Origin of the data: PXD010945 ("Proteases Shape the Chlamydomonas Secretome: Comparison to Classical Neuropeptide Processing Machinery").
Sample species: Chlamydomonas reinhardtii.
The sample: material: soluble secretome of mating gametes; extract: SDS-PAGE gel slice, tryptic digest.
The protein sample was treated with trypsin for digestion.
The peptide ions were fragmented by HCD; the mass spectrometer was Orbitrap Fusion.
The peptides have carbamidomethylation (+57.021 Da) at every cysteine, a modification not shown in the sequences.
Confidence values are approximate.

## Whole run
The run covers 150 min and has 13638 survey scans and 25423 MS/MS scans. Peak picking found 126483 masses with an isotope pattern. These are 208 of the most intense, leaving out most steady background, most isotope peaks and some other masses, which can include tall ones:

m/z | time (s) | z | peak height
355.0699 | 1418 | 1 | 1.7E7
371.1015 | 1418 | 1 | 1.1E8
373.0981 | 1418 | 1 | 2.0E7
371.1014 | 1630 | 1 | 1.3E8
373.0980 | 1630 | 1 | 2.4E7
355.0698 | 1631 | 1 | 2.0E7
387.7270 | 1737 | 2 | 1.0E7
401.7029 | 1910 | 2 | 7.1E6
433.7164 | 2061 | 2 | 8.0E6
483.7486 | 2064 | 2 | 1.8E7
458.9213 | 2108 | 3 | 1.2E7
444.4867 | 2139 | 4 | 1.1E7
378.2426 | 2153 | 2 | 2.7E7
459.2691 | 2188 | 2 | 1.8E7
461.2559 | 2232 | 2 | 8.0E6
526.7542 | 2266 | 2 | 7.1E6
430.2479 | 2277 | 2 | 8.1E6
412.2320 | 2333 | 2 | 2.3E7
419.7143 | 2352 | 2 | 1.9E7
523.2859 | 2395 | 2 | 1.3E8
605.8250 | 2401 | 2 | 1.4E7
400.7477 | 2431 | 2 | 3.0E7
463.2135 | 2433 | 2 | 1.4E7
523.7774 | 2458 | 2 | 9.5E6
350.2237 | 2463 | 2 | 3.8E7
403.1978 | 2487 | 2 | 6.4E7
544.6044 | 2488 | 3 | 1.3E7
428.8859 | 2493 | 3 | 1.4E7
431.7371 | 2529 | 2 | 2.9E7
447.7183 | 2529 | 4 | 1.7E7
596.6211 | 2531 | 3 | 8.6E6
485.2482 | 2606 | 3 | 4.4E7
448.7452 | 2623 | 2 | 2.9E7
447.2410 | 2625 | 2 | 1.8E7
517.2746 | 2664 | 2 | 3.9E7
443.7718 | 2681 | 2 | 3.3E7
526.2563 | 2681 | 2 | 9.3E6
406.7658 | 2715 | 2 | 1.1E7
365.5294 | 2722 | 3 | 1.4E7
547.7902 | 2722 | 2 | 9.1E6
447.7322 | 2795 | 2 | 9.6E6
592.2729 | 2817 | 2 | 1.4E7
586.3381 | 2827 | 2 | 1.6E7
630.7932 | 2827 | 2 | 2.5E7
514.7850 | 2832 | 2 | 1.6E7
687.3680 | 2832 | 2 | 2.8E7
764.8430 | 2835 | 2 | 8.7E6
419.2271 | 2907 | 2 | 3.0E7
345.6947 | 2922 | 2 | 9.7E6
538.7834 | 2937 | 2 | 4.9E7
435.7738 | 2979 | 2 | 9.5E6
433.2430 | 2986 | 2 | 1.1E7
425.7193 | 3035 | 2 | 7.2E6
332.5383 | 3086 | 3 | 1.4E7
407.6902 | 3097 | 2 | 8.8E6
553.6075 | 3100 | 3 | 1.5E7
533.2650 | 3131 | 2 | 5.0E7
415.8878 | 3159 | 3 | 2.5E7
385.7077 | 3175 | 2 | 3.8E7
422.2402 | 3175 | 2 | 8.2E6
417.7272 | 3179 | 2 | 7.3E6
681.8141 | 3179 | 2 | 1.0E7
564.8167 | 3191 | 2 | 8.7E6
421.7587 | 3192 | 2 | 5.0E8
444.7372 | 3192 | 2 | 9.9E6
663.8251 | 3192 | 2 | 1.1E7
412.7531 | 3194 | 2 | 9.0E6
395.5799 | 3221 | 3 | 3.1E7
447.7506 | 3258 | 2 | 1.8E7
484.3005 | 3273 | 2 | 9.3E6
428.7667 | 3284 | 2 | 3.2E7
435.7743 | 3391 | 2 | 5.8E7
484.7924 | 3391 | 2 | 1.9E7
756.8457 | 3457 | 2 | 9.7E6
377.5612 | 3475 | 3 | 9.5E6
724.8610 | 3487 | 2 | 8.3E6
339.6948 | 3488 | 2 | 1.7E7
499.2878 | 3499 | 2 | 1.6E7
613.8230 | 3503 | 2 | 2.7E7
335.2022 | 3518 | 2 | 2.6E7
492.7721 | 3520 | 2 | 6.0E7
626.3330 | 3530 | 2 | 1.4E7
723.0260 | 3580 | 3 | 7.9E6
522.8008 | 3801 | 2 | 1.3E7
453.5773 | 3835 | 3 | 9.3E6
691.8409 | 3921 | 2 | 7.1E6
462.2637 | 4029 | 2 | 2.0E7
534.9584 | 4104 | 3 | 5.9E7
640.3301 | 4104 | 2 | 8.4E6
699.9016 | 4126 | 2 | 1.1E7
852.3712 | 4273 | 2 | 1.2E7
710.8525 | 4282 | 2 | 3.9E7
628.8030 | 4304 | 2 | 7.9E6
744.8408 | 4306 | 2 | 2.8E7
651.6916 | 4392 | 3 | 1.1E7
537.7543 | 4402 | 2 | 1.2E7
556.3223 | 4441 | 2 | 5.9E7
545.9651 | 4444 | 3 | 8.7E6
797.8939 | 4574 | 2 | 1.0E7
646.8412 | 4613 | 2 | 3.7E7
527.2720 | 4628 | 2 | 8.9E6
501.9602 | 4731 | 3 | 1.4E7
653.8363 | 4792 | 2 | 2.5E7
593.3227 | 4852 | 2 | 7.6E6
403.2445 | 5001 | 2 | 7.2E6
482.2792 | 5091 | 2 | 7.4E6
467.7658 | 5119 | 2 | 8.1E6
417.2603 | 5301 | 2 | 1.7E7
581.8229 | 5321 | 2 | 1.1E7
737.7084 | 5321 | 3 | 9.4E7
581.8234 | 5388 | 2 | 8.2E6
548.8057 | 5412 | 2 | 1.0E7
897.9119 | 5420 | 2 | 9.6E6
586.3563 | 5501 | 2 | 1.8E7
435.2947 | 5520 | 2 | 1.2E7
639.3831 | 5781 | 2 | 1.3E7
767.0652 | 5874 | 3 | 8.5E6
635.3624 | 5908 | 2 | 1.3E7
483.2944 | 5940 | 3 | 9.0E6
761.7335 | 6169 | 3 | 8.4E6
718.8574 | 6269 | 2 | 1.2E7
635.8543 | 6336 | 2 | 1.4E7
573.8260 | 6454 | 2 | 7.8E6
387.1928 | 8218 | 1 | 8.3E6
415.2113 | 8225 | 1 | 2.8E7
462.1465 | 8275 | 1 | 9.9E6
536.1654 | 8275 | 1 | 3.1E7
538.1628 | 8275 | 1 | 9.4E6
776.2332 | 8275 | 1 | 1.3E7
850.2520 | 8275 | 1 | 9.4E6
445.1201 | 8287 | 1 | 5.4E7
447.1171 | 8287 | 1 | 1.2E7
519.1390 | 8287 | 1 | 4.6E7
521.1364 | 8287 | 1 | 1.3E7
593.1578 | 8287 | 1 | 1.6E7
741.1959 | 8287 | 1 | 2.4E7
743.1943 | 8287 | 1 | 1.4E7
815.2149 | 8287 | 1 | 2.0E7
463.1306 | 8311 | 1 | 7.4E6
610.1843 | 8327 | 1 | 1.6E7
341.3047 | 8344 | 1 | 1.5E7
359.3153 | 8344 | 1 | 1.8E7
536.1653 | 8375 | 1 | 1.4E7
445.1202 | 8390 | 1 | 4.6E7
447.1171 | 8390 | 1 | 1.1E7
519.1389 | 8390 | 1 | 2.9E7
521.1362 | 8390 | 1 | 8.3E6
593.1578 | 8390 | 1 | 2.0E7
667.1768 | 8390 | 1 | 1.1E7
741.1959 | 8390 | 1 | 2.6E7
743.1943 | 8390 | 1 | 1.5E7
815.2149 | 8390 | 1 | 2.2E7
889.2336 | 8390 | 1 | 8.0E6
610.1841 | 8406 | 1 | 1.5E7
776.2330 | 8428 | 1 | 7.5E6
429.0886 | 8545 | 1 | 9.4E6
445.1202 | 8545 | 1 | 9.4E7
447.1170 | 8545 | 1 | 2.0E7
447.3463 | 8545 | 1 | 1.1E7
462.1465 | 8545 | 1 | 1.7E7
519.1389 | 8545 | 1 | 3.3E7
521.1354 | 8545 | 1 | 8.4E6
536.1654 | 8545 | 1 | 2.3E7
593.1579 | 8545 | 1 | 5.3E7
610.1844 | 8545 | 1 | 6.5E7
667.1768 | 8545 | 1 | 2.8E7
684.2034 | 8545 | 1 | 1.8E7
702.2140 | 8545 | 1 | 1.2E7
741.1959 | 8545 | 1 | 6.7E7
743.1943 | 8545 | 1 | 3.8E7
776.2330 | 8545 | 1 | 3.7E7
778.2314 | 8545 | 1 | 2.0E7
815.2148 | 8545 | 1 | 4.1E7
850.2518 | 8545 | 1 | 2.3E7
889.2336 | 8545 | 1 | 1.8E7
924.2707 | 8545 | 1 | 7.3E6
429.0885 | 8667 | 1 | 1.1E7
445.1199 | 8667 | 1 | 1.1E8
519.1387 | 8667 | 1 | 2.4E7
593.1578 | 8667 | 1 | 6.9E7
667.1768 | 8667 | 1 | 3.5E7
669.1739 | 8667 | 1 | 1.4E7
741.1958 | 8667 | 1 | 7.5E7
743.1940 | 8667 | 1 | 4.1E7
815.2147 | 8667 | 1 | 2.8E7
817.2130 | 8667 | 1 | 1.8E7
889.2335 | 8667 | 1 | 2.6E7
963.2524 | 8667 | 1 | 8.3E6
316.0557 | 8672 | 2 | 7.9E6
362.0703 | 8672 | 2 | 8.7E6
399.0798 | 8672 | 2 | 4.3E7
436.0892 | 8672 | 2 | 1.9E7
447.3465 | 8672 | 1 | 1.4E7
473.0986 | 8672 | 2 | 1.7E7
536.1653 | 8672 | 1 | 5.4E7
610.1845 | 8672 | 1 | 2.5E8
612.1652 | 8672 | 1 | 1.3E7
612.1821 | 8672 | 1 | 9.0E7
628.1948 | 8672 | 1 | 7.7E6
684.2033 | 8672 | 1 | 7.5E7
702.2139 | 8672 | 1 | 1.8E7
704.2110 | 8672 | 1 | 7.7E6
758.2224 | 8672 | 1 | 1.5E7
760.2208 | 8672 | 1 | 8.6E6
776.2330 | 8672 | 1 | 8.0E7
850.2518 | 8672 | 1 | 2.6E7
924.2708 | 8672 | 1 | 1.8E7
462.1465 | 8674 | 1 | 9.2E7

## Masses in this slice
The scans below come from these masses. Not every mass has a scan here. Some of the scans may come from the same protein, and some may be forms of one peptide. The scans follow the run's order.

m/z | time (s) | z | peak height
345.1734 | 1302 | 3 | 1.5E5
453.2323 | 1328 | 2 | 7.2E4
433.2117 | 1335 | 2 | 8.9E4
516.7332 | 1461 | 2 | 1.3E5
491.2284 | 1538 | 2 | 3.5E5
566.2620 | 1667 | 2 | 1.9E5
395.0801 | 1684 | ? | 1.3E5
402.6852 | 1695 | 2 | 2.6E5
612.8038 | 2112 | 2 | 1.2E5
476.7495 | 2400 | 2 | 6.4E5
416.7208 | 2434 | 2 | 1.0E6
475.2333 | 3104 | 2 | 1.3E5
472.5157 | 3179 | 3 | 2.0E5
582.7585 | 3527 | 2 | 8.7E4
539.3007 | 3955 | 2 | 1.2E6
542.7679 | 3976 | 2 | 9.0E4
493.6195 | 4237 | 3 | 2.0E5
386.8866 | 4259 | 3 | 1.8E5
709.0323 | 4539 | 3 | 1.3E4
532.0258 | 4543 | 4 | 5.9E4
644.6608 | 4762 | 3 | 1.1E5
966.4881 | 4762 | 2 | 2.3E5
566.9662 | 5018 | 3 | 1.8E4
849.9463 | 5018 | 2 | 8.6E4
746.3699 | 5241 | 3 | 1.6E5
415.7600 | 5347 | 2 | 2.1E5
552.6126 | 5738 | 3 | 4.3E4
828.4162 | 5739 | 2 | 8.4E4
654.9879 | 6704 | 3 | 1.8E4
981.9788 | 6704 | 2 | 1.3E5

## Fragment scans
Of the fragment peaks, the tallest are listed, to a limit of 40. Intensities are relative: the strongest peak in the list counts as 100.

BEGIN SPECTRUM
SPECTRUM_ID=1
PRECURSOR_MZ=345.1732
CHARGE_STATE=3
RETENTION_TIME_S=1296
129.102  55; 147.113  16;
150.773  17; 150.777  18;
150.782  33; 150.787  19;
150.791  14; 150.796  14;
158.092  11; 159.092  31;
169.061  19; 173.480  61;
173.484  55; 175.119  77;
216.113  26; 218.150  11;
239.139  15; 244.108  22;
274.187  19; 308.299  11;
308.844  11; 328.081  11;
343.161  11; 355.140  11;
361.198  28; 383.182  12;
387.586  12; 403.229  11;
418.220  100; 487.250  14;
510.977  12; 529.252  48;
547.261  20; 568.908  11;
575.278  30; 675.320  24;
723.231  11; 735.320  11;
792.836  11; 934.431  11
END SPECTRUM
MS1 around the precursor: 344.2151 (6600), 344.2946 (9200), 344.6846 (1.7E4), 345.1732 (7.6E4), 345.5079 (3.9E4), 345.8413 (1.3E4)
Ion assignments: y1 +R at 175.119; y2 +W at 361.198; y3 +G at 418.220; y4 +E at 547.261; y6 +GA at 675.320; b5 at 487.250; y1-NH3 at 158.092; y4-H2O at 529.252; Imm-W at 159.092
Possible peptides:
#1 TKEGAEGWR - secure
Protein: Uncharacterized protein (CHLRE_16g680700v5, A8J3W1)

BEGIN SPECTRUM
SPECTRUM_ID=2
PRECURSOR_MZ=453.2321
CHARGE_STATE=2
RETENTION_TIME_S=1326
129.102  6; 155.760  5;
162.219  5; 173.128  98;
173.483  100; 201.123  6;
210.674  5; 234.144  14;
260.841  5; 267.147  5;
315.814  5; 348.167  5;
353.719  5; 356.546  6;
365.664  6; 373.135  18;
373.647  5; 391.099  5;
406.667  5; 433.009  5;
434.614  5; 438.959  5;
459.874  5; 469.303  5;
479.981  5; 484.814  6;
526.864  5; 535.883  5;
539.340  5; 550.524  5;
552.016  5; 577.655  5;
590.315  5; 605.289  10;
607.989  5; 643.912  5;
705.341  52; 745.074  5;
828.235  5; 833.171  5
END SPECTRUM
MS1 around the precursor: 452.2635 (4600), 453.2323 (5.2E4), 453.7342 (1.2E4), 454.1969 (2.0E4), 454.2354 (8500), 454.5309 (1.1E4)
Ion assignments: y2 +SK at 234.144; y5 +EQV at 590.315; y6 +D at 705.341; b2 +SI at 201.123; y1-H2O at 129.102; a2 at 173.128; int. DEQ at 373.135
Possible peptides:
#1 SIDEQVSK - probable
Protein: Uncharacterized protein (CHLRE_16g657350v5, A8J8I4)

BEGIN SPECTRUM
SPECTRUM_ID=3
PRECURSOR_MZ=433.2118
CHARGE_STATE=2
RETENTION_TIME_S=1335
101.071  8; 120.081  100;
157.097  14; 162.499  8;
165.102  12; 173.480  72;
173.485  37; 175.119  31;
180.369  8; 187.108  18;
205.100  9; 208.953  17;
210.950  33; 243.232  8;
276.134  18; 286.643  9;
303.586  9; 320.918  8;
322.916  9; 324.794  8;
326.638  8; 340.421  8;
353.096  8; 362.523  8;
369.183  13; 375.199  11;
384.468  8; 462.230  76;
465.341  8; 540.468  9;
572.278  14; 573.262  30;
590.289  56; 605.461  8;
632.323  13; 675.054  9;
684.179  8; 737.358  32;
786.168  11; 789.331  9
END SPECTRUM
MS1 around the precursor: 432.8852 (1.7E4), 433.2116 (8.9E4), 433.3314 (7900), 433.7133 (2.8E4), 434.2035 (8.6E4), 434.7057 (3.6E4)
Ion assignments: y1 +R at 175.119; y3 +AE at 375.199; y4 +S at 462.230; y5 +Q at 590.289; y6 +F at 737.358; y6++ at 369.183; b3 +GAF at 276.134; y5-H2O at 572.278; y5-NH3 at 573.262; y5-H2O++ at 286.643; a2 at 101.071; Imm-F at 120.081
Possible peptides:
#1 GAFQSAER - secure
Protein: Uncharacterized protein (CHLRE_16g657350v5, A8J8I4)

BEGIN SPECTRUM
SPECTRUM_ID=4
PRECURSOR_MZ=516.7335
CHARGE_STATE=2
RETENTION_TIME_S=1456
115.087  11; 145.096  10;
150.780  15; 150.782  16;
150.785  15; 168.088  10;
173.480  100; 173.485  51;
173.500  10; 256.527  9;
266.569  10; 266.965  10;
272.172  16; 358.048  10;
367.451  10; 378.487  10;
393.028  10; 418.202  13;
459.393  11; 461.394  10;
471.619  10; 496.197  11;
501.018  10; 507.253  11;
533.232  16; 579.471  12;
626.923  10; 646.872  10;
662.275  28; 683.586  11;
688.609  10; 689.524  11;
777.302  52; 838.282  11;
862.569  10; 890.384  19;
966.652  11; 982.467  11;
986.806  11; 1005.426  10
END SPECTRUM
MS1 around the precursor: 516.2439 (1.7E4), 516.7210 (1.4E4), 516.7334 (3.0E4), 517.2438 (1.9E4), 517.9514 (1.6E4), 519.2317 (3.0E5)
Ion assignments: y4 at 418.202; y5 +D at 533.232; y6 +E at 662.275; y7 +D at 777.302; y8 +L at 890.384; a2 at 115.087
Possible peptides:
#1 AALDEDAGDR - secure
Protein: Nicotinate-nucleotide pyrophosphorylase [carboxylating] (CHLRE_02g141200v5, A8J0N3)

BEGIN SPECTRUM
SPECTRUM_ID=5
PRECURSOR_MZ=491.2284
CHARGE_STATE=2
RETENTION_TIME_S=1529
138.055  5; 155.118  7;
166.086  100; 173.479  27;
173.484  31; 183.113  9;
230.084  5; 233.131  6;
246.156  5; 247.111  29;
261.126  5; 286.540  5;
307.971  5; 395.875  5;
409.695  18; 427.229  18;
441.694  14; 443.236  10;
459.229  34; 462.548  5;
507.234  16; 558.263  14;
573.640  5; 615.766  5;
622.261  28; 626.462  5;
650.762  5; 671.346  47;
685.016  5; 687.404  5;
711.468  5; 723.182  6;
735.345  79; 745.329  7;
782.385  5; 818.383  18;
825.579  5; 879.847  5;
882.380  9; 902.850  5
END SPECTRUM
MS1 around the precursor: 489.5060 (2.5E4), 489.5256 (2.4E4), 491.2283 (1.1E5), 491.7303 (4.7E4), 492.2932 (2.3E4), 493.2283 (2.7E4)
Ion assignments: y2 +AR at 246.156; y4 +NM(ox) at 507.234; y5 +D at 622.261; y6 +L at 735.345; y7 +M(ox) at 882.380; y7++ at 441.694; b2 +VM(ox) at 247.111; y4-CH4SO at 443.236; y5-CH4SO at 558.263; y6-CH4SO at 671.346; y7-CH4SO at 818.383; y7-CH4SO++ at 409.695; b2-CH4SO at 183.113; precursor-CH4SO++ at 459.229
Possible peptides:
#1 VM(ox)LDNM(ox)AR - secure
Protein: Nicotinate-nucleotide pyrophosphorylase [carboxylating] (CHLRE_02g141200v5, A8J0N3)

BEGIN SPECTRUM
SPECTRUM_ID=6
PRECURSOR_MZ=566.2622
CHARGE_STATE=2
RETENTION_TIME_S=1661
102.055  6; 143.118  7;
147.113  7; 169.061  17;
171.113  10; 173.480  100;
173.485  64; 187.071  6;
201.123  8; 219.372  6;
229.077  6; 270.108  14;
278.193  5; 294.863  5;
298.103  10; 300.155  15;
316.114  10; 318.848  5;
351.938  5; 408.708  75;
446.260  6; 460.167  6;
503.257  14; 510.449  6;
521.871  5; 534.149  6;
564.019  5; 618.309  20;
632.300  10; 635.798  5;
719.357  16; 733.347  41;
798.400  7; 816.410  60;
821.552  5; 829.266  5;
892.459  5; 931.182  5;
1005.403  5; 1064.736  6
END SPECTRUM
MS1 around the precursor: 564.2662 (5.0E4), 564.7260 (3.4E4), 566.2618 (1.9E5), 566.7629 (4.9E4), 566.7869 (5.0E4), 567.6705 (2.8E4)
Ion assignments: y1 +K at 147.113; y4 +DAI at 446.260; y6 +GD at 618.309; y7 +T at 719.357; y8 +P at 816.410; y8++ at 408.708; b2 +EG at 187.071; b3 +E at 316.114; y8-H2O at 798.400; b2-H2O at 169.061; b3-H2O at 298.103; a1 at 102.055
Possible peptides:
#1 EGEPTGDDAIK - secure
Protein: Uncharacterized protein (CHLRE_09g416350v5, A8J513)
Probable second peptide in the scan: VAEVTEGAEAR (2+, m/z 566.29): b2 at 171.113; b3 at 300.155; y5 at 503.257; y6 at 632.300; y7 at 733.347

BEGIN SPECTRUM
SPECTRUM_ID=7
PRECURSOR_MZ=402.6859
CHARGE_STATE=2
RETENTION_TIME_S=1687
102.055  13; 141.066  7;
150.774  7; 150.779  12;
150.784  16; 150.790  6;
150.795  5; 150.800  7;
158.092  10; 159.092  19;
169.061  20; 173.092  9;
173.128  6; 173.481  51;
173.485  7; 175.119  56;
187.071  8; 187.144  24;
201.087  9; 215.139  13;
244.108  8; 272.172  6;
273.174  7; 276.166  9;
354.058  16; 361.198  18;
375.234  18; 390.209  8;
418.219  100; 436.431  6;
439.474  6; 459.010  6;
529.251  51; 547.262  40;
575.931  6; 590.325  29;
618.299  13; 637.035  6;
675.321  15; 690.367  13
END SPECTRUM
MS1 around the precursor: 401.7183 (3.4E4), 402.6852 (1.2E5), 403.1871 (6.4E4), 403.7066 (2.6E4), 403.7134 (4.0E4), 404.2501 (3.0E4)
Relative to scan 1, this peptide measures about 229.14 Da lighter. The peaks in common include that scan's y1, y2, y3, y4 and y6.
Ion assignments: y1 +R at 175.119; y2 +W at 361.198; y3 +G at 418.219; y4 +E at 547.262; y5 +A at 618.299; y6 +G at 675.321; b2 +EG at 187.071; y1-NH3 at 158.092; y4-H2O at 529.251; b2-H2O at 169.061; a1 at 102.055; int. AE-CO at 173.092; int. AE at 201.087; int. GW at 244.108; Imm-W at 159.092
Possible peptides:
#1 EGAEGWR - secure
Protein: Uncharacterized protein (CHLRE_16g680700v5, A8J3W1)

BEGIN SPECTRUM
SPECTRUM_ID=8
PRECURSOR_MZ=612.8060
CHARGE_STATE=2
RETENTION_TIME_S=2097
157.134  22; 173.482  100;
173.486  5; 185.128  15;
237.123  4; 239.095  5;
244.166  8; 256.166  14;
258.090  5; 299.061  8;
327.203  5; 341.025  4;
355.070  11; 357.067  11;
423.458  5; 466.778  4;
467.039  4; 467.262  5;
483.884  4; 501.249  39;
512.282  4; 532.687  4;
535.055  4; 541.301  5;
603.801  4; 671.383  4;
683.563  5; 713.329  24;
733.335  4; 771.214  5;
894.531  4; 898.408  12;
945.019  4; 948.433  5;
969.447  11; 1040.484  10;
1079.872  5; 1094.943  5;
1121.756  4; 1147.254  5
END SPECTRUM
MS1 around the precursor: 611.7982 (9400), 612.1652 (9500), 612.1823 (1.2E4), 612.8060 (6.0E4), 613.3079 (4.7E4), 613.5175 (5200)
Ion assignments: y2 +PK at 244.166; y4 +PC at 501.249; y6 +PD at 713.329; y8 +GQ at 898.408; y9 +A at 969.447; y10 +A at 1040.484; b2 +AL at 185.128; b3 +A at 256.166; b4 +A at 327.203; b6 +GQ at 512.282; a2 at 157.134; precursor-H2O++ at 603.801; int. PC at 258.090
Possible peptides:
#1 ALAAGQPDPCPK - secure
Protein: Ketopantoate reductase N-terminal domain-containing protein (CHLRE_10g435850v5, A0A2K3DA63)

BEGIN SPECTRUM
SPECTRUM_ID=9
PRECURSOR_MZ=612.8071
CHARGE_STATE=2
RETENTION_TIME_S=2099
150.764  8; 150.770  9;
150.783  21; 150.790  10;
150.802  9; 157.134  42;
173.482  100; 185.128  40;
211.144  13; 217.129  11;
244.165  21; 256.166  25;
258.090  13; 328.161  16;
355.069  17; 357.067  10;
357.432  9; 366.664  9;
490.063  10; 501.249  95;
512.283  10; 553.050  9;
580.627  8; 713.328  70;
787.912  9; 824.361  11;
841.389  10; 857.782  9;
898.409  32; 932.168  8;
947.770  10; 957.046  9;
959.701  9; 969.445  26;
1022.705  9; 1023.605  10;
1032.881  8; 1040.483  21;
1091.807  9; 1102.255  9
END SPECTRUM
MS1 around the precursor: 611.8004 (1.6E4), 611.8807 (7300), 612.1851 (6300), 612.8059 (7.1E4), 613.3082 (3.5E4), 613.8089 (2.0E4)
Same precursor as scan 8 and at about the same time. Shared peaks include that scan's b3, b6, y2, y4, y6, y8, y9 and y10.
Ion assignments: y2 +PK at 244.165; y4 +PC at 501.249; y6 +PD at 713.328; y7 +Q at 841.389; y8 +G at 898.409; y9 +A at 969.445; y10 +A at 1040.483; b2 +AL at 185.128; b3 +A at 256.166; b6 +AGQ at 512.283; y7-NH3 at 824.361; a2 at 157.134; int. PC at 258.090; int. AAGQ at 328.161
Possible peptides:
#1 ALAAGQPDPCPK - secure
Protein: Ketopantoate reductase N-terminal domain-containing protein (CHLRE_10g435850v5, A0A2K3DA63)

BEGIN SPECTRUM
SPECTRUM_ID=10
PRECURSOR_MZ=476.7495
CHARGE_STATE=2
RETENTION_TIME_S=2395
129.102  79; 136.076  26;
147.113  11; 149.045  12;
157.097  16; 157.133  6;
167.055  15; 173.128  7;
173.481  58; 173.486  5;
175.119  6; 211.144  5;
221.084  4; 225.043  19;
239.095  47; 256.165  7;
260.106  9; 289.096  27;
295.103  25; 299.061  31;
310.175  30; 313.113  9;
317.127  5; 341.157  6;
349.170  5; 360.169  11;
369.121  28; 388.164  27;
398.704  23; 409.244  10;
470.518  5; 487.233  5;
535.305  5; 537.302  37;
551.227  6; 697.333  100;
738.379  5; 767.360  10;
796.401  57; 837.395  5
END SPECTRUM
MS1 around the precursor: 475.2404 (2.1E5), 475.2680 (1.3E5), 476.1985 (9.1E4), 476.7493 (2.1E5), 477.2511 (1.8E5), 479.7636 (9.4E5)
Ion assignments: y1 +K at 147.113; y2 +Y at 310.175; y3 +V at 409.244; y5 +GA at 537.302; y6 +C at 697.333; y6++ at 349.170; y7 +V at 796.401; y7++ at 398.704; b2 +GV at 157.097; b3 +V at 256.165; a2 at 129.102; int. VC at 260.106; int. CGA at 289.096; int. VCG at 317.127; int. VCGA at 388.164; Imm-Y at 136.076
Possible peptides:
#1 GVVCGAVYK - secure
Protein: Uncharacterized protein (CHLRE_16g680700v5, A8J3W1)

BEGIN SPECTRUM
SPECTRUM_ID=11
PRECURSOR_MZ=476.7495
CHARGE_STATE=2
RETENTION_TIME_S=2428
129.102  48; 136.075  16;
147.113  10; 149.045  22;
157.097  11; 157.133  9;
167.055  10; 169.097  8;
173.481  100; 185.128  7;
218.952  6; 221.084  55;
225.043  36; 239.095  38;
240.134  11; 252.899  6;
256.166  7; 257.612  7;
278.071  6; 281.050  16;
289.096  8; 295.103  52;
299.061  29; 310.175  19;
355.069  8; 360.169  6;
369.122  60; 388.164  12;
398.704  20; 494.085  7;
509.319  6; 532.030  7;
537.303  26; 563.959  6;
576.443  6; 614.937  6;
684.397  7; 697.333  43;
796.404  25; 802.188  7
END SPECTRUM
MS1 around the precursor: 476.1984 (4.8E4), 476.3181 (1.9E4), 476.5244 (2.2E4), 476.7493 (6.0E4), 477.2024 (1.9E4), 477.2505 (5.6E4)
Same precursor as scan 10. The peaks in common include that scan's b2, b3, y1, y2, y5, y6, y7 and y7++.
Ion assignments: y1 +K at 147.113; y2 +Y at 310.175; y5 +GAV at 537.303; y6 +C at 697.333; y7 +V at 796.404; y7++ at 398.704; b2 +GV at 157.097; b3 +V at 256.166; a2 at 129.102; int. CGA at 289.096; int. VCGA at 388.164; Imm-Y at 136.075
Possible peptides:
#1 GVVCGAVYK - secure
Protein: Uncharacterized protein (CHLRE_16g680700v5, A8J3W1)

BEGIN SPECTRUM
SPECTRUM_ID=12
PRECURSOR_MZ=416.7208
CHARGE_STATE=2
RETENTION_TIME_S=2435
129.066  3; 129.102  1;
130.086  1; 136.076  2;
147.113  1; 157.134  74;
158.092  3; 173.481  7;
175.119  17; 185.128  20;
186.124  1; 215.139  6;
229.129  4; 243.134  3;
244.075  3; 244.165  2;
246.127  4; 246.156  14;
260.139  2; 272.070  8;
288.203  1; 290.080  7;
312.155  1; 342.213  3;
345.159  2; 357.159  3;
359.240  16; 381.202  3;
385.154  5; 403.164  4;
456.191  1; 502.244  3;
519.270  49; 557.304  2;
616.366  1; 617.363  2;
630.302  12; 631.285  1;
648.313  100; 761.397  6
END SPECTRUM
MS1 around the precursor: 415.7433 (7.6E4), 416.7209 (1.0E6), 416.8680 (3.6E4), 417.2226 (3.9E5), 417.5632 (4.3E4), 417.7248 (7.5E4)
Ion assignments: y1 +R at 175.119; y2 +A at 246.156; y3 +L at 359.240; y4 +C at 519.270; y4++ at 260.139; y5 +E at 648.313; y6 +L at 761.397; y6++ at 381.202; b2 +AL at 185.128; y1-NH3 at 158.092; y2-NH3 at 229.129; y3-NH3 at 342.213; y4-NH3 at 502.244; y5-H2O at 630.302; y5-NH3 at 631.285; b4-H2O at 456.191; a2 at 157.134; int. LE-CO at 215.139; int. LE at 243.134; int. EC-H2O at 272.070; int. EC at 290.080; int. CLA at 345.159; int. LEC-H2O at 385.154; int. LEC at 403.164
Possible peptides:
#1 ALECLAR - secure
Protein: Uncharacterized protein (CHLRE_16g680700v5, A8J3W1)

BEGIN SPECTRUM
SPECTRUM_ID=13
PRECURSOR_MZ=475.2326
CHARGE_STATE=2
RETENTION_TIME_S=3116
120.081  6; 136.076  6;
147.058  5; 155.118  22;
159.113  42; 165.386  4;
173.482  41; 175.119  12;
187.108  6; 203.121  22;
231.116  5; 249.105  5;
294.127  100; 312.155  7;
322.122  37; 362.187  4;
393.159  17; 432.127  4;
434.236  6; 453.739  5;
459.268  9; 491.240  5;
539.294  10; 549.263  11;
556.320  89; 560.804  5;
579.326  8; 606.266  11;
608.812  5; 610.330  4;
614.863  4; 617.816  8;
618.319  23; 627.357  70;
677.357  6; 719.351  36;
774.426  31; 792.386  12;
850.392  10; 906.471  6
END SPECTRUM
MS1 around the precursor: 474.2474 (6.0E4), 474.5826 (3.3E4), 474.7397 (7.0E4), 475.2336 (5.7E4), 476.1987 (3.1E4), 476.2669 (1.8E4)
Ion assignments: y1 +R at 175.119; y4 +NMA at 491.240; y5 +D at 606.266; y6 +L at 719.351; y7 +M at 850.392; b2 +VM at 231.116; a2 at 203.121
Possible peptides:
#1 VMLDNMAR - probable
Protein: Nicotinate-nucleotide pyrophosphorylase [carboxylating] (CHLRE_02g141200v5, A8J0N3)
Probable second peptide in the scan: SVDTLLDKDSATR (3+, m/z 474.25): b2 at 187.108; y4 at 434.236; y5 at 549.263; y6 at 677.357; y7 at 792.386

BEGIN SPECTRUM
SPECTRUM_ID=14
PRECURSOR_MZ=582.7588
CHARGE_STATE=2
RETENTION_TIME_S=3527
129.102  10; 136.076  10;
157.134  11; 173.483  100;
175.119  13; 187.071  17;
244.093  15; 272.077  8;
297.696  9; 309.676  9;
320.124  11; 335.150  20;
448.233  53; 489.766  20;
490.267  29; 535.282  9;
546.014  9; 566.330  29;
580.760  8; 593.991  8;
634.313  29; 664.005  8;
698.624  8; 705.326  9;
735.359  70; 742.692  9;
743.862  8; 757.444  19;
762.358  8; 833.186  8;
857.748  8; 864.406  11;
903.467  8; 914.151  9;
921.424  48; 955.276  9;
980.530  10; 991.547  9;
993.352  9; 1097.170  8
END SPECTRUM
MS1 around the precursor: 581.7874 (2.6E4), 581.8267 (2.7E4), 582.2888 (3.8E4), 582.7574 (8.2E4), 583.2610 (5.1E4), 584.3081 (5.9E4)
Ion assignments: y1 +R at 175.119; y2 +C at 335.150; y3 +L at 448.233; y4 +W at 634.313; y5 +T at 735.359; y6 +E at 864.406; y7 +G at 921.424; b3 +GGE at 244.093
Possible peptides:
#1 GGEGETWLCR - secure
Protein: Uncharacterized protein (CHLRE_16g657350v5, A8J8I4)

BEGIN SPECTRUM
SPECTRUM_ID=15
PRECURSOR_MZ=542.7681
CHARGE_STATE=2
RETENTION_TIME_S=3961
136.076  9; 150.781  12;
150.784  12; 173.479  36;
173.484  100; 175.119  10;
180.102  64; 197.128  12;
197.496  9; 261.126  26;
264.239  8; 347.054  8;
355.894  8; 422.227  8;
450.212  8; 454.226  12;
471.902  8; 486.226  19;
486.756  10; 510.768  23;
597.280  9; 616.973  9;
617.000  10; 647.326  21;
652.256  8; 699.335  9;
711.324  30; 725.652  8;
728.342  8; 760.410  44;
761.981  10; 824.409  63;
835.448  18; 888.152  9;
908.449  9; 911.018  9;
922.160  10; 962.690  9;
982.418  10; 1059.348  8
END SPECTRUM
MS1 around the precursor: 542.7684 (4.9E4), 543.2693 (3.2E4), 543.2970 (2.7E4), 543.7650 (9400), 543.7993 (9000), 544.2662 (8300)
Ion assignments: y1 +R at 175.119; y3 +M(ox)Q at 450.212; y4 +F at 597.280; y5 +N at 711.324; y6 +L at 824.409; y7++ +M(ox) at 486.226; b2 +IM(ox) at 261.126; y5-CH4SO at 647.326; y6-CH4SO at 760.410; y7-CH4SO++ at 454.226; b2-CH4SO at 197.128; precursor-CH4SO++ at 510.768
Possible peptides:
#1 IM(ox)LNFM(ox)QR - secure
Protein: Nicotinate-nucleotide pyrophosphorylase [carboxylating] (CHLRE_02g141200v5, A8J0N3)

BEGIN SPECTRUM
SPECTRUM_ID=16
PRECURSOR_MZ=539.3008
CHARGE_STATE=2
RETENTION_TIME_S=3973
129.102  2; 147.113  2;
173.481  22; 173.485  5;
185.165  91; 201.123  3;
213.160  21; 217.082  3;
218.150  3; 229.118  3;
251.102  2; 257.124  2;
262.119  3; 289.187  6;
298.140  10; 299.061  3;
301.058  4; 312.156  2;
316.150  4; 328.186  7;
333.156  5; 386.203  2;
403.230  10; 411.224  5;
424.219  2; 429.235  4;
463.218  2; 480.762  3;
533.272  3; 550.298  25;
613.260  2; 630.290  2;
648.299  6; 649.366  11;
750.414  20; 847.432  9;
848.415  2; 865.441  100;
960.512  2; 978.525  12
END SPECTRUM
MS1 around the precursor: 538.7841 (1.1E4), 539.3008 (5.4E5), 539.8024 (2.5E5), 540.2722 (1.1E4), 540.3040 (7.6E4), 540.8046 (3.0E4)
Ion assignments: y1 +K at 147.113; y2 +A at 218.150; y3 +A at 289.187; y4 +N at 403.230; y5 +F at 550.298; y6 +V at 649.366; y7 +T at 750.414; y8 +D at 865.441; y9 +I at 978.525; b2 +VI at 213.160; b3 +D at 328.186; b4 +T at 429.235; y1-H2O at 129.102; y2-NH3 at 201.123; y4-NH3 at 386.203; y5-NH3 at 533.272; y8-H2O at 847.432; y8-NH3 at 848.415; y8-H2O++ at 424.219; y9-H2O at 960.512; y9-H2O++ at 480.762; b4-H2O at 411.224; a2 at 185.165; int. DT at 217.082; int. ID at 229.118; int. NAA at 257.124; int. FN at 262.119; int. DTV-H2O at 298.140; int. DTV at 316.150; int. FNA at 333.156; int. DTVF at 463.218
Possible peptides:
#1 VIDTVFNAAK - secure
Protein: Uncharacterized protein (CHLRE_16g680700v5, A8J3W1)

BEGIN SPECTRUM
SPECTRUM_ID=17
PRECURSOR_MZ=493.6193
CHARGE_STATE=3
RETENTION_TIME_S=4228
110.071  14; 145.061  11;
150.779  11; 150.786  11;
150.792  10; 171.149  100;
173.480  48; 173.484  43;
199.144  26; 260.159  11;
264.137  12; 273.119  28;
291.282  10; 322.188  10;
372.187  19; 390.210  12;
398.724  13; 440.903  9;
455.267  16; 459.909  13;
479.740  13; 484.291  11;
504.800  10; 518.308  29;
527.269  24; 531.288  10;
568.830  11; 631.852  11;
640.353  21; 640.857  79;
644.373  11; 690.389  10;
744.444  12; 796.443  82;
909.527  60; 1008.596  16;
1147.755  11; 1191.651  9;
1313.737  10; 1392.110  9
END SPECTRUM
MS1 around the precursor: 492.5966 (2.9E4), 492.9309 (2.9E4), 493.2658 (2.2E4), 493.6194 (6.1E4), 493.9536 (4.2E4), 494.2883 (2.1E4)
Ion assignments: y4 at 390.210; y5 +H at 527.269; y5++ at 264.137; y6 +L at 640.353; y8 +GV at 796.443; y8++ at 398.724; y9 +L at 909.527; y9++ at 455.267; y10 +V at 1008.596; y10++ at 504.800; y11++ +Q at 568.830; y13++ +SG at 640.857; y14++ +V at 690.389; b2 +VV at 199.144; y13-H2O++ at 631.852; a2 at 171.149; int. SG at 145.061; int. SGQ at 273.119; int. VSGQ at 372.187; Imm-H at 110.071
Possible peptides:
#1 VVSGQVLGVLHGSAR - secure
Protein: Nicotinate-nucleotide pyrophosphorylase [carboxylating] (CHLRE_02g141200v5, A8J0N3)

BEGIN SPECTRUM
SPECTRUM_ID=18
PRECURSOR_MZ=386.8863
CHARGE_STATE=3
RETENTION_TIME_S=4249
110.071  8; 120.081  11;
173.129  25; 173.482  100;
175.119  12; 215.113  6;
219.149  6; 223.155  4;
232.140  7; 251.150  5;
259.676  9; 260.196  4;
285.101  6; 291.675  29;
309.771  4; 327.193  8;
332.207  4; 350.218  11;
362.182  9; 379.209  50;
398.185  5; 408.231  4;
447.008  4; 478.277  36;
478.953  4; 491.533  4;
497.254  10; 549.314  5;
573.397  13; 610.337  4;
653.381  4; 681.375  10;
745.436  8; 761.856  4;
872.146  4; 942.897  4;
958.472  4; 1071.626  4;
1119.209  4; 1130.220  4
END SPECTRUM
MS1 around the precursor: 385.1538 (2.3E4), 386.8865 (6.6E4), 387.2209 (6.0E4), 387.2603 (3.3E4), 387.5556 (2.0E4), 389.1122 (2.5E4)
Ion assignments: y1 +R at 175.119; y2 +G at 232.140; y3 +F at 379.209; y4 +V at 478.277; y5 +A at 549.314; b3 +VLH at 350.218; b4 +M(ox) at 497.254; b5 +L at 610.337; b6 +A at 681.375; y2-NH3 at 215.113; y3-NH3 at 362.182; y7-CH4SO at 745.436; b3-H2O at 332.207; a6 at 653.381; int. LH-CO at 223.155; int. LH at 251.150; int. HM(ox) at 285.101; int. LHM(ox) at 398.185; Imm-H at 110.071; Imm-F at 120.081
Possible peptides:
#1 VLHM(ox)LAVFGR - secure
Protein: Uncharacterized protein (CHLRE_16g680700v5, A8J3W1)

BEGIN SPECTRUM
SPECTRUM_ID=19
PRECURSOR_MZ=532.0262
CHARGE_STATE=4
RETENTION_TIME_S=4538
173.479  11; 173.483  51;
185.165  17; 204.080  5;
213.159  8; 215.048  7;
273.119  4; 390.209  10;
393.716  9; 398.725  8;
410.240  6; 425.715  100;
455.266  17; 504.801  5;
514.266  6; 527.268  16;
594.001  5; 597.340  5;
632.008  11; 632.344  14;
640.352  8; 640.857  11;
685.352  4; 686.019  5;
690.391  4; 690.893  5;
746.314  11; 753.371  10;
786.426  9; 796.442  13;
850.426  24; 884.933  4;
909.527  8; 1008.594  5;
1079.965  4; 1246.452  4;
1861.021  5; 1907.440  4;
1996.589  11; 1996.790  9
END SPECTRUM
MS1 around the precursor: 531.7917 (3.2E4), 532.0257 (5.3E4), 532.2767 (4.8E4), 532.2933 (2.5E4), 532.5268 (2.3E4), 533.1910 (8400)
Compared with scan 17, the neutral mass is about 646.24 Da heavier. The peaks in common include scan 17's y8, y8++, y9, y9++, y10, y10++, y13++ and y14++.
Ion assignments: y4 at 390.209; y5 +H at 527.268; y6 +L at 640.352; y8 +GV at 796.442; y8++ at 398.725; y9 +L at 909.527; y9++ at 455.266; y10 +V at 1008.594; y10++ at 504.801; y12++ +GQ at 597.340; y13++ +S at 640.857; y14++ +V at 690.391; y19+++ at 632.008; y20+++ +C at 685.352; y20++++ at 514.266; b7 at 746.314; y13-NH3++ at 632.344; a2 at 204.080; int. SGQ at 273.119; y14++ 13C at 690.893
Possible peptides:
#1 ACDGDKVVSGQVLGVLHGSAR - secure
Protein: Nicotinate-nucleotide pyrophosphorylase [carboxylating] (CHLRE_02g141200v5, A8J0N3)

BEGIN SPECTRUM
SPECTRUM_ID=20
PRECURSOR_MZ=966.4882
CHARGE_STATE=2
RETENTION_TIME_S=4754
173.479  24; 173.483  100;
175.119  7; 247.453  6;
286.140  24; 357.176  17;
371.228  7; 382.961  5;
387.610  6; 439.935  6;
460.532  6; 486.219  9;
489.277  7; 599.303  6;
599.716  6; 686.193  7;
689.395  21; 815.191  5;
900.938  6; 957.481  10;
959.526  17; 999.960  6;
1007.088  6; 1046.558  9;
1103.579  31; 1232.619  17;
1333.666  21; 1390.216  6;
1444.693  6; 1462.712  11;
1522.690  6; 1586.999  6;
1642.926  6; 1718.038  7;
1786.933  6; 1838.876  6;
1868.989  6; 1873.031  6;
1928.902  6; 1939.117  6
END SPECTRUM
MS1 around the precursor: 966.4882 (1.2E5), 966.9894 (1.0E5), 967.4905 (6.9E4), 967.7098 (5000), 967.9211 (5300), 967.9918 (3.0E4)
Ion assignments: y1 +R at 175.119; y4 +NSI at 489.277; y6 +SL at 689.395; y9 +GNV at 959.526; y10 +S at 1046.558; y11 +G at 1103.579; y12 +E at 1232.619; y13 +T at 1333.666; y14 +E at 1462.712; b3 +IGD at 286.140; b6 +LAE at 599.303; y14-H2O at 1444.693; y18-H2O++ at 900.938; precursor-H2O++ at 957.481; int. GDLA at 357.176
Possible peptides:
#1 IGDLAETEGSGNVSLNSIR - secure
Protein: Nicotinate-nucleotide pyrophosphorylase [carboxylating] (CHLRE_02g141200v5, A8J0N3)

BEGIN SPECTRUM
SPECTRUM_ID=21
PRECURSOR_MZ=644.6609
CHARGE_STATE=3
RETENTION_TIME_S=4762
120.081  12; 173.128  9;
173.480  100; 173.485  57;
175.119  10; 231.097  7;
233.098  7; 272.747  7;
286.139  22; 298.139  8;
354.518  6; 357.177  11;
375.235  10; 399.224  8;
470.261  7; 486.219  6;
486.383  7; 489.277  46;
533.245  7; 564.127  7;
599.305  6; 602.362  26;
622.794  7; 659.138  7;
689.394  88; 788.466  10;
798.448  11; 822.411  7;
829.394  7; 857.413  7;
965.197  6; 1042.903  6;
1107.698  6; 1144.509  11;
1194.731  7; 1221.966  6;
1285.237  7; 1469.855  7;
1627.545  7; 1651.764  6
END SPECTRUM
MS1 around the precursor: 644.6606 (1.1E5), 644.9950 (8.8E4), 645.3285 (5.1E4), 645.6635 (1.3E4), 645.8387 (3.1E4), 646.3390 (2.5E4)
Same neutral mass as scan 20, at another charge and at about the same time. Recurring here: scan 20's b3, b6, y1, y4 and y6.
Ion assignments: y1 +R at 175.119; y3 +SI at 375.235; y4 +N at 489.277; y5 +L at 602.362; y6 +S at 689.394; y7 +V at 788.466; b3 +IGD at 286.139; b4 +L at 399.224; b5 +A at 470.261; b6 +E at 599.305; b8 +TE at 829.394; b12 at 1144.509; int. ET at 231.097; int. GDLA at 357.177
Possible peptides:
#1 IGDLAETEGSGNVSLNSIR - secure
Protein: Nicotinate-nucleotide pyrophosphorylase [carboxylating] (CHLRE_02g141200v5, A8J0N3)

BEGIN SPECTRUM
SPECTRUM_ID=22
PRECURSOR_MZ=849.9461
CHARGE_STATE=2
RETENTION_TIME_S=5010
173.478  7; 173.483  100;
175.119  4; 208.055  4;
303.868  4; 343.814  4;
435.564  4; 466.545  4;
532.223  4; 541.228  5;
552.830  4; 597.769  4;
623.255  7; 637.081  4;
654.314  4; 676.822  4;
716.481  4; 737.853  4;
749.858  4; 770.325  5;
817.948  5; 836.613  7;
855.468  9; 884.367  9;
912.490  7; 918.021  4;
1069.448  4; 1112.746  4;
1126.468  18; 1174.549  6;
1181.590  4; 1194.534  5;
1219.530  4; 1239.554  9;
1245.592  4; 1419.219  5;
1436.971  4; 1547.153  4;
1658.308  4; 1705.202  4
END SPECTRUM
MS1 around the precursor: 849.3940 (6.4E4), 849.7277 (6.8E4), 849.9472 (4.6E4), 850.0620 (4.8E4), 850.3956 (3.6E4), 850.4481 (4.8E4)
Ion assignments: y1 +R at 175.119; y9 at 855.468; y10 +G at 912.490; y12 +DM(ox) at 1174.549; y13 +A at 1245.592; y13-CH4SO at 1181.590; precursor-CH4SO++ at 817.948
Possible peptides:
#1 VGLALADM(ox)GPGGDVVVGR - probable
Protein: Ketopantoate reductase N-terminal domain-containing protein (CHLRE_10g435850v5, A0A2K3DA63)
Probable second peptide in the scan: EGEM(ox)KTEYPIIIGGQNFGCGSSR (3+, m/z 849.39): y6 at 623.255; y7 at 770.325; y8 at 884.367; y10 at 1069.448; y11 at 1126.468; b10 at 1194.534; y12 at 1239.554

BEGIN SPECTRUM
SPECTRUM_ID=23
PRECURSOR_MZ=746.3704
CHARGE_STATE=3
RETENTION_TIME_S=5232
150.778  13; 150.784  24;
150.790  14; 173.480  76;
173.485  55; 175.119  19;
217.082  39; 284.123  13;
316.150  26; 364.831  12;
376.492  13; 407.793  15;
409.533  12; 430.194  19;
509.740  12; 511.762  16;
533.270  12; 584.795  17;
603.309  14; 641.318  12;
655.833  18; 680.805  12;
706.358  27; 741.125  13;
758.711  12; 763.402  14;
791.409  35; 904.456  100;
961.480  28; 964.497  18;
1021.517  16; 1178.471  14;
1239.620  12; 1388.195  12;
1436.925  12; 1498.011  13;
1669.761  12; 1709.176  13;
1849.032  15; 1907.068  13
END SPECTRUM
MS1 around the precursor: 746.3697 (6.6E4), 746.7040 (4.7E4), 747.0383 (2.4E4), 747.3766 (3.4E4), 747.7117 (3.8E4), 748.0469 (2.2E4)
Ion assignments: y1 +R at 175.119; y9 at 964.497; y10 +G at 1021.517; y11++ +F at 584.795; y12 +A at 1239.620; y13++ +A at 655.833; y14++ +T at 706.358; y16++ +GL at 791.409; y18++ +PE at 904.456; y19++ +N at 961.480; y19+++ at 641.318; b2 +TD at 217.082; b3 +V at 316.150; b4 +N at 430.194; int. PEG at 284.123
Possible peptides:
#1 TDVNPEGLTAAFGPHAQAVADR - secure
Protein: Ketopantoate reductase N-terminal domain-containing protein (CHLRE_10g435850v5, A0A2K3DA63)

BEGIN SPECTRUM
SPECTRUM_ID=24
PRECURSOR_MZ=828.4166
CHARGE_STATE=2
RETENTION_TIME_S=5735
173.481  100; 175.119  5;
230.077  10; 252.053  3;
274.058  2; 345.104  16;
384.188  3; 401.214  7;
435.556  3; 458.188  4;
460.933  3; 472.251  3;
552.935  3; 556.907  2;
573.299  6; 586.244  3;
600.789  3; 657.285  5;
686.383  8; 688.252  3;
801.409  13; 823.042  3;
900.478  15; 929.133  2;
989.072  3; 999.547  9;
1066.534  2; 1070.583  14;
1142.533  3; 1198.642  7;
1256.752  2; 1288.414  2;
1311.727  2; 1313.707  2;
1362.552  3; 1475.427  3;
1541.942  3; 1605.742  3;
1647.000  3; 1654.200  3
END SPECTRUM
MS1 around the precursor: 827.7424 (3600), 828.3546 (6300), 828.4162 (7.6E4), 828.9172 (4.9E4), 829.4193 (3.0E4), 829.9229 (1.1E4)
Ion assignments: y1 +R at 175.119; y3 +PE at 401.214; y4 +A at 472.251; y5 +T at 573.299; y6 +L at 686.383; y7 +D at 801.409; y8 +V at 900.478; y9 +V at 999.547; y10 +A at 1070.583; y11 +Q at 1198.642; y12 +L at 1311.727; b2 +ND at 230.077; b3 +D at 345.104; b4 +L at 458.188; b5 +Q at 586.244; b6 +A at 657.285; y3-NH3 at 384.188
Possible peptides:
#1 NDDLQAVVDLTAPER - secure
Protein: Ketopantoate reductase N-terminal domain-containing protein (CHLRE_10g435850v5, A0A2K3DA63)

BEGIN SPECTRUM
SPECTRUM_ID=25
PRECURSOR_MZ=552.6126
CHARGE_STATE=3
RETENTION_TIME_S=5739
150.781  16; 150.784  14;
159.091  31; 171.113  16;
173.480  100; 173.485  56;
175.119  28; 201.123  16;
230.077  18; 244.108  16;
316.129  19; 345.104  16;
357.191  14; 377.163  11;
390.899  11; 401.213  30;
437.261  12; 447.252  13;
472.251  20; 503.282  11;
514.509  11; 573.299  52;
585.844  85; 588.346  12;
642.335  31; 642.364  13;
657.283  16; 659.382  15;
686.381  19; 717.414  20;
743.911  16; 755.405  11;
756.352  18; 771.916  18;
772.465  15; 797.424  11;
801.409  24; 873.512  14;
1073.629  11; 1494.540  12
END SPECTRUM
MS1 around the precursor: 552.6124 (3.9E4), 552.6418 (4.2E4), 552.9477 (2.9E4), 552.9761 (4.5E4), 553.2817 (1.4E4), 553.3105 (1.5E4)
Same neutral mass as scan 24, at another charge and at about the same time. Recurring here: scan 24's b3, b6, y1, y3, y4, y5, y6 and y7.
Ion assignments: y1 +R at 175.119; y3 +PE at 401.213; y4 +A at 472.251; y5 +T at 573.299; y6 +L at 686.381; y7 +D at 801.409; b2 +ND at 230.077; b3 +D at 345.104; b6 +LQA at 657.283; b7 +V at 756.352
Possible peptides:
#1 NDDLQAVVDLTAPER - secure
Protein: Ketopantoate reductase N-terminal domain-containing protein (CHLRE_10g435850v5, A0A2K3DA63)
Probable second peptide in the scan: LGWEPTVTLADGLKR (3+, m/z 552.64): b2 at 171.113; b3 at 357.191; y5 at 588.346; y6 at 659.382; y7 at 772.465; y8 at 873.512; y10 at 1073.629

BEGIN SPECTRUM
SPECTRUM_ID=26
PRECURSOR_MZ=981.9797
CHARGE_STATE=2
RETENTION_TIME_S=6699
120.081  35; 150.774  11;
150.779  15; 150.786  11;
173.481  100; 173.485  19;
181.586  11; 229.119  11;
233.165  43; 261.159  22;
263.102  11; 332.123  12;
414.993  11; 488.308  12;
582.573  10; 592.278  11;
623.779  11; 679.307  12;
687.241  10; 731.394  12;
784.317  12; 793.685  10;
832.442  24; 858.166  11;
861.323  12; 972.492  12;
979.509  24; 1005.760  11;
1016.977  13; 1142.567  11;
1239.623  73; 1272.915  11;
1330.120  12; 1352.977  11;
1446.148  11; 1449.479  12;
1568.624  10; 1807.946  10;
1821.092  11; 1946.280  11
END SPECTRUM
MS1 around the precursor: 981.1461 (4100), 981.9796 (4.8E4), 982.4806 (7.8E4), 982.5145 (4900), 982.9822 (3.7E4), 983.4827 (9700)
Ion assignments: y4 at 488.308; y6 +NE at 731.394; y7 +T at 832.442; y8 +F at 979.509; y9 +Y at 1142.567; y10 +P at 1239.623; b2 +FL at 261.159; b5-H2O at 592.278; a2 at 233.165; Imm-F at 120.081
Possible peptides:
#1 FLFDSNPYFTNEVLEK - probable
Protein: Uncharacterized protein (CHLRE_09g416350v5, A8J513)

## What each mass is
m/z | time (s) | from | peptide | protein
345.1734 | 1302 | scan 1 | TKEGAEGWR | Uncharacterized protein (A8J3W1)
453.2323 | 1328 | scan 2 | SIDEQVSK | Uncharacterized protein (A8J8I4)
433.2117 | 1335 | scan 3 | GAFQSAER | Uncharacterized protein (A8J8I4)
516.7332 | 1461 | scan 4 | AALDEDAGDR | Nicotinate-nucleotide pyrophosphorylase [carboxylating] (A8J0N3)
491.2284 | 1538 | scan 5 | VM(ox)LDNM(ox)AR | Nicotinate-nucleotide pyrophosphorylase [carboxylating] (A8J0N3)
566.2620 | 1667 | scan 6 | EGEPTGDDAIK | Uncharacterized protein (A8J513)
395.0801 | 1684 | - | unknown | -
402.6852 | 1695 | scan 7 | EGAEGWR | Uncharacterized protein (A8J3W1)
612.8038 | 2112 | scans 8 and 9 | ALAAGQPDPCPK | Ketopantoate reductase N-terminal domain-containing protein (A0A2K3DA63)
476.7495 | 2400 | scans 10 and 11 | GVVCGAVYK | Uncharacterized protein (A8J3W1)
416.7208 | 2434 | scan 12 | ALECLAR | Uncharacterized protein (A8J3W1)
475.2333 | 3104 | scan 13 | VMLDNMAR | Nicotinate-nucleotide pyrophosphorylase [carboxylating] (A8J0N3)
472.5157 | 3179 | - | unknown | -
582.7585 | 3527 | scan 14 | GGEGETWLCR | Uncharacterized protein (A8J8I4)
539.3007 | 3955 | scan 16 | VIDTVFNAAK | Uncharacterized protein (A8J3W1)
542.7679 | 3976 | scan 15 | IM(ox)LNFM(ox)QR | Nicotinate-nucleotide pyrophosphorylase [carboxylating] (A8J0N3)
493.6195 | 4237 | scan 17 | VVSGQVLGVLHGSAR | Nicotinate-nucleotide pyrophosphorylase [carboxylating] (A8J0N3)
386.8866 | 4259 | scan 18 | VLHM(ox)LAVFGR | Uncharacterized protein (A8J3W1)
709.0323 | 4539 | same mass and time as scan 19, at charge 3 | ACDGDKVVSGQVLGVLHGSAR | Nicotinate-nucleotide pyrophosphorylase [carboxylating] (A8J0N3)
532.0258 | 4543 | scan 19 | ACDGDKVVSGQVLGVLHGSAR | Nicotinate-nucleotide pyrophosphorylase [carboxylating] (A8J0N3)
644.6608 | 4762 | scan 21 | IGDLAETEGSGNVSLNSIR | Nicotinate-nucleotide pyrophosphorylase [carboxylating] (A8J0N3)
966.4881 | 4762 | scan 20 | IGDLAETEGSGNVSLNSIR | Nicotinate-nucleotide pyrophosphorylase [carboxylating] (A8J0N3)
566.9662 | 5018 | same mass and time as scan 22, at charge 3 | VGLALADM(ox)GPGGDVVVGR | Ketopantoate reductase N-terminal domain-containing protein (A0A2K3DA63)
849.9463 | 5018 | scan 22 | VGLALADM(ox)GPGGDVVVGR | Ketopantoate reductase N-terminal domain-containing protein (A0A2K3DA63)
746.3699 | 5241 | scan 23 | TDVNPEGLTAAFGPHAQAVADR | Ketopantoate reductase N-terminal domain-containing protein (A0A2K3DA63)
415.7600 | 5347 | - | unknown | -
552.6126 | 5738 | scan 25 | NDDLQAVVDLTAPER | Ketopantoate reductase N-terminal domain-containing protein (A0A2K3DA63)
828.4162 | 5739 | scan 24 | NDDLQAVVDLTAPER | Ketopantoate reductase N-terminal domain-containing protein (A0A2K3DA63)
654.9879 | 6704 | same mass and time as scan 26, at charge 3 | FLFDSNPYFTNEVLEK | Uncharacterized protein (A8J513)
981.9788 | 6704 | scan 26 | FLFDSNPYFTNEVLEK | Uncharacterized protein (A8J513)

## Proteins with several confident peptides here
- Scans 1, 7, 10, 11, 12, 16 and 18: 6 peptides of Uncharacterized protein (CHLRE_16g680700v5, A8J3W1). These scans cover residues 2-11, 49-58, 147-153, 250-258 and 270-278 of its 288 residues.
- Scans 2, 3 and 14: 3 peptides of Uncharacterized protein (CHLRE_16g657350v5, A8J8I4). These scans cover residues 56-65 and 348-363 of its 416 residues.
- Scans 4, 5, 13, 15, 17, 19, 20 and 21: 6 peptides of Nicotinate-nucleotide pyrophosphorylase [carboxylating] (CHLRE_02g141200v5, A8J0N3). These scans cover residues 25-34, 84-104, 112-119, 243-250 and 271-289 of its 320 residues.
- Scans 6 and 26: 2 peptides of Uncharacterized protein (CHLRE_09g416350v5, A8J513). These scans cover residues 91-101 and 153-168 of its 334 residues.
- Scans 8, 9, 22, 23, 24 and 25: 4 peptides of Ketopantoate reductase N-terminal domain-containing protein (CHLRE_10g435850v5, A0A2K3DA63). These scans cover residues 19-36, 54-68, 113-134 and 244-255 of its 266 residues.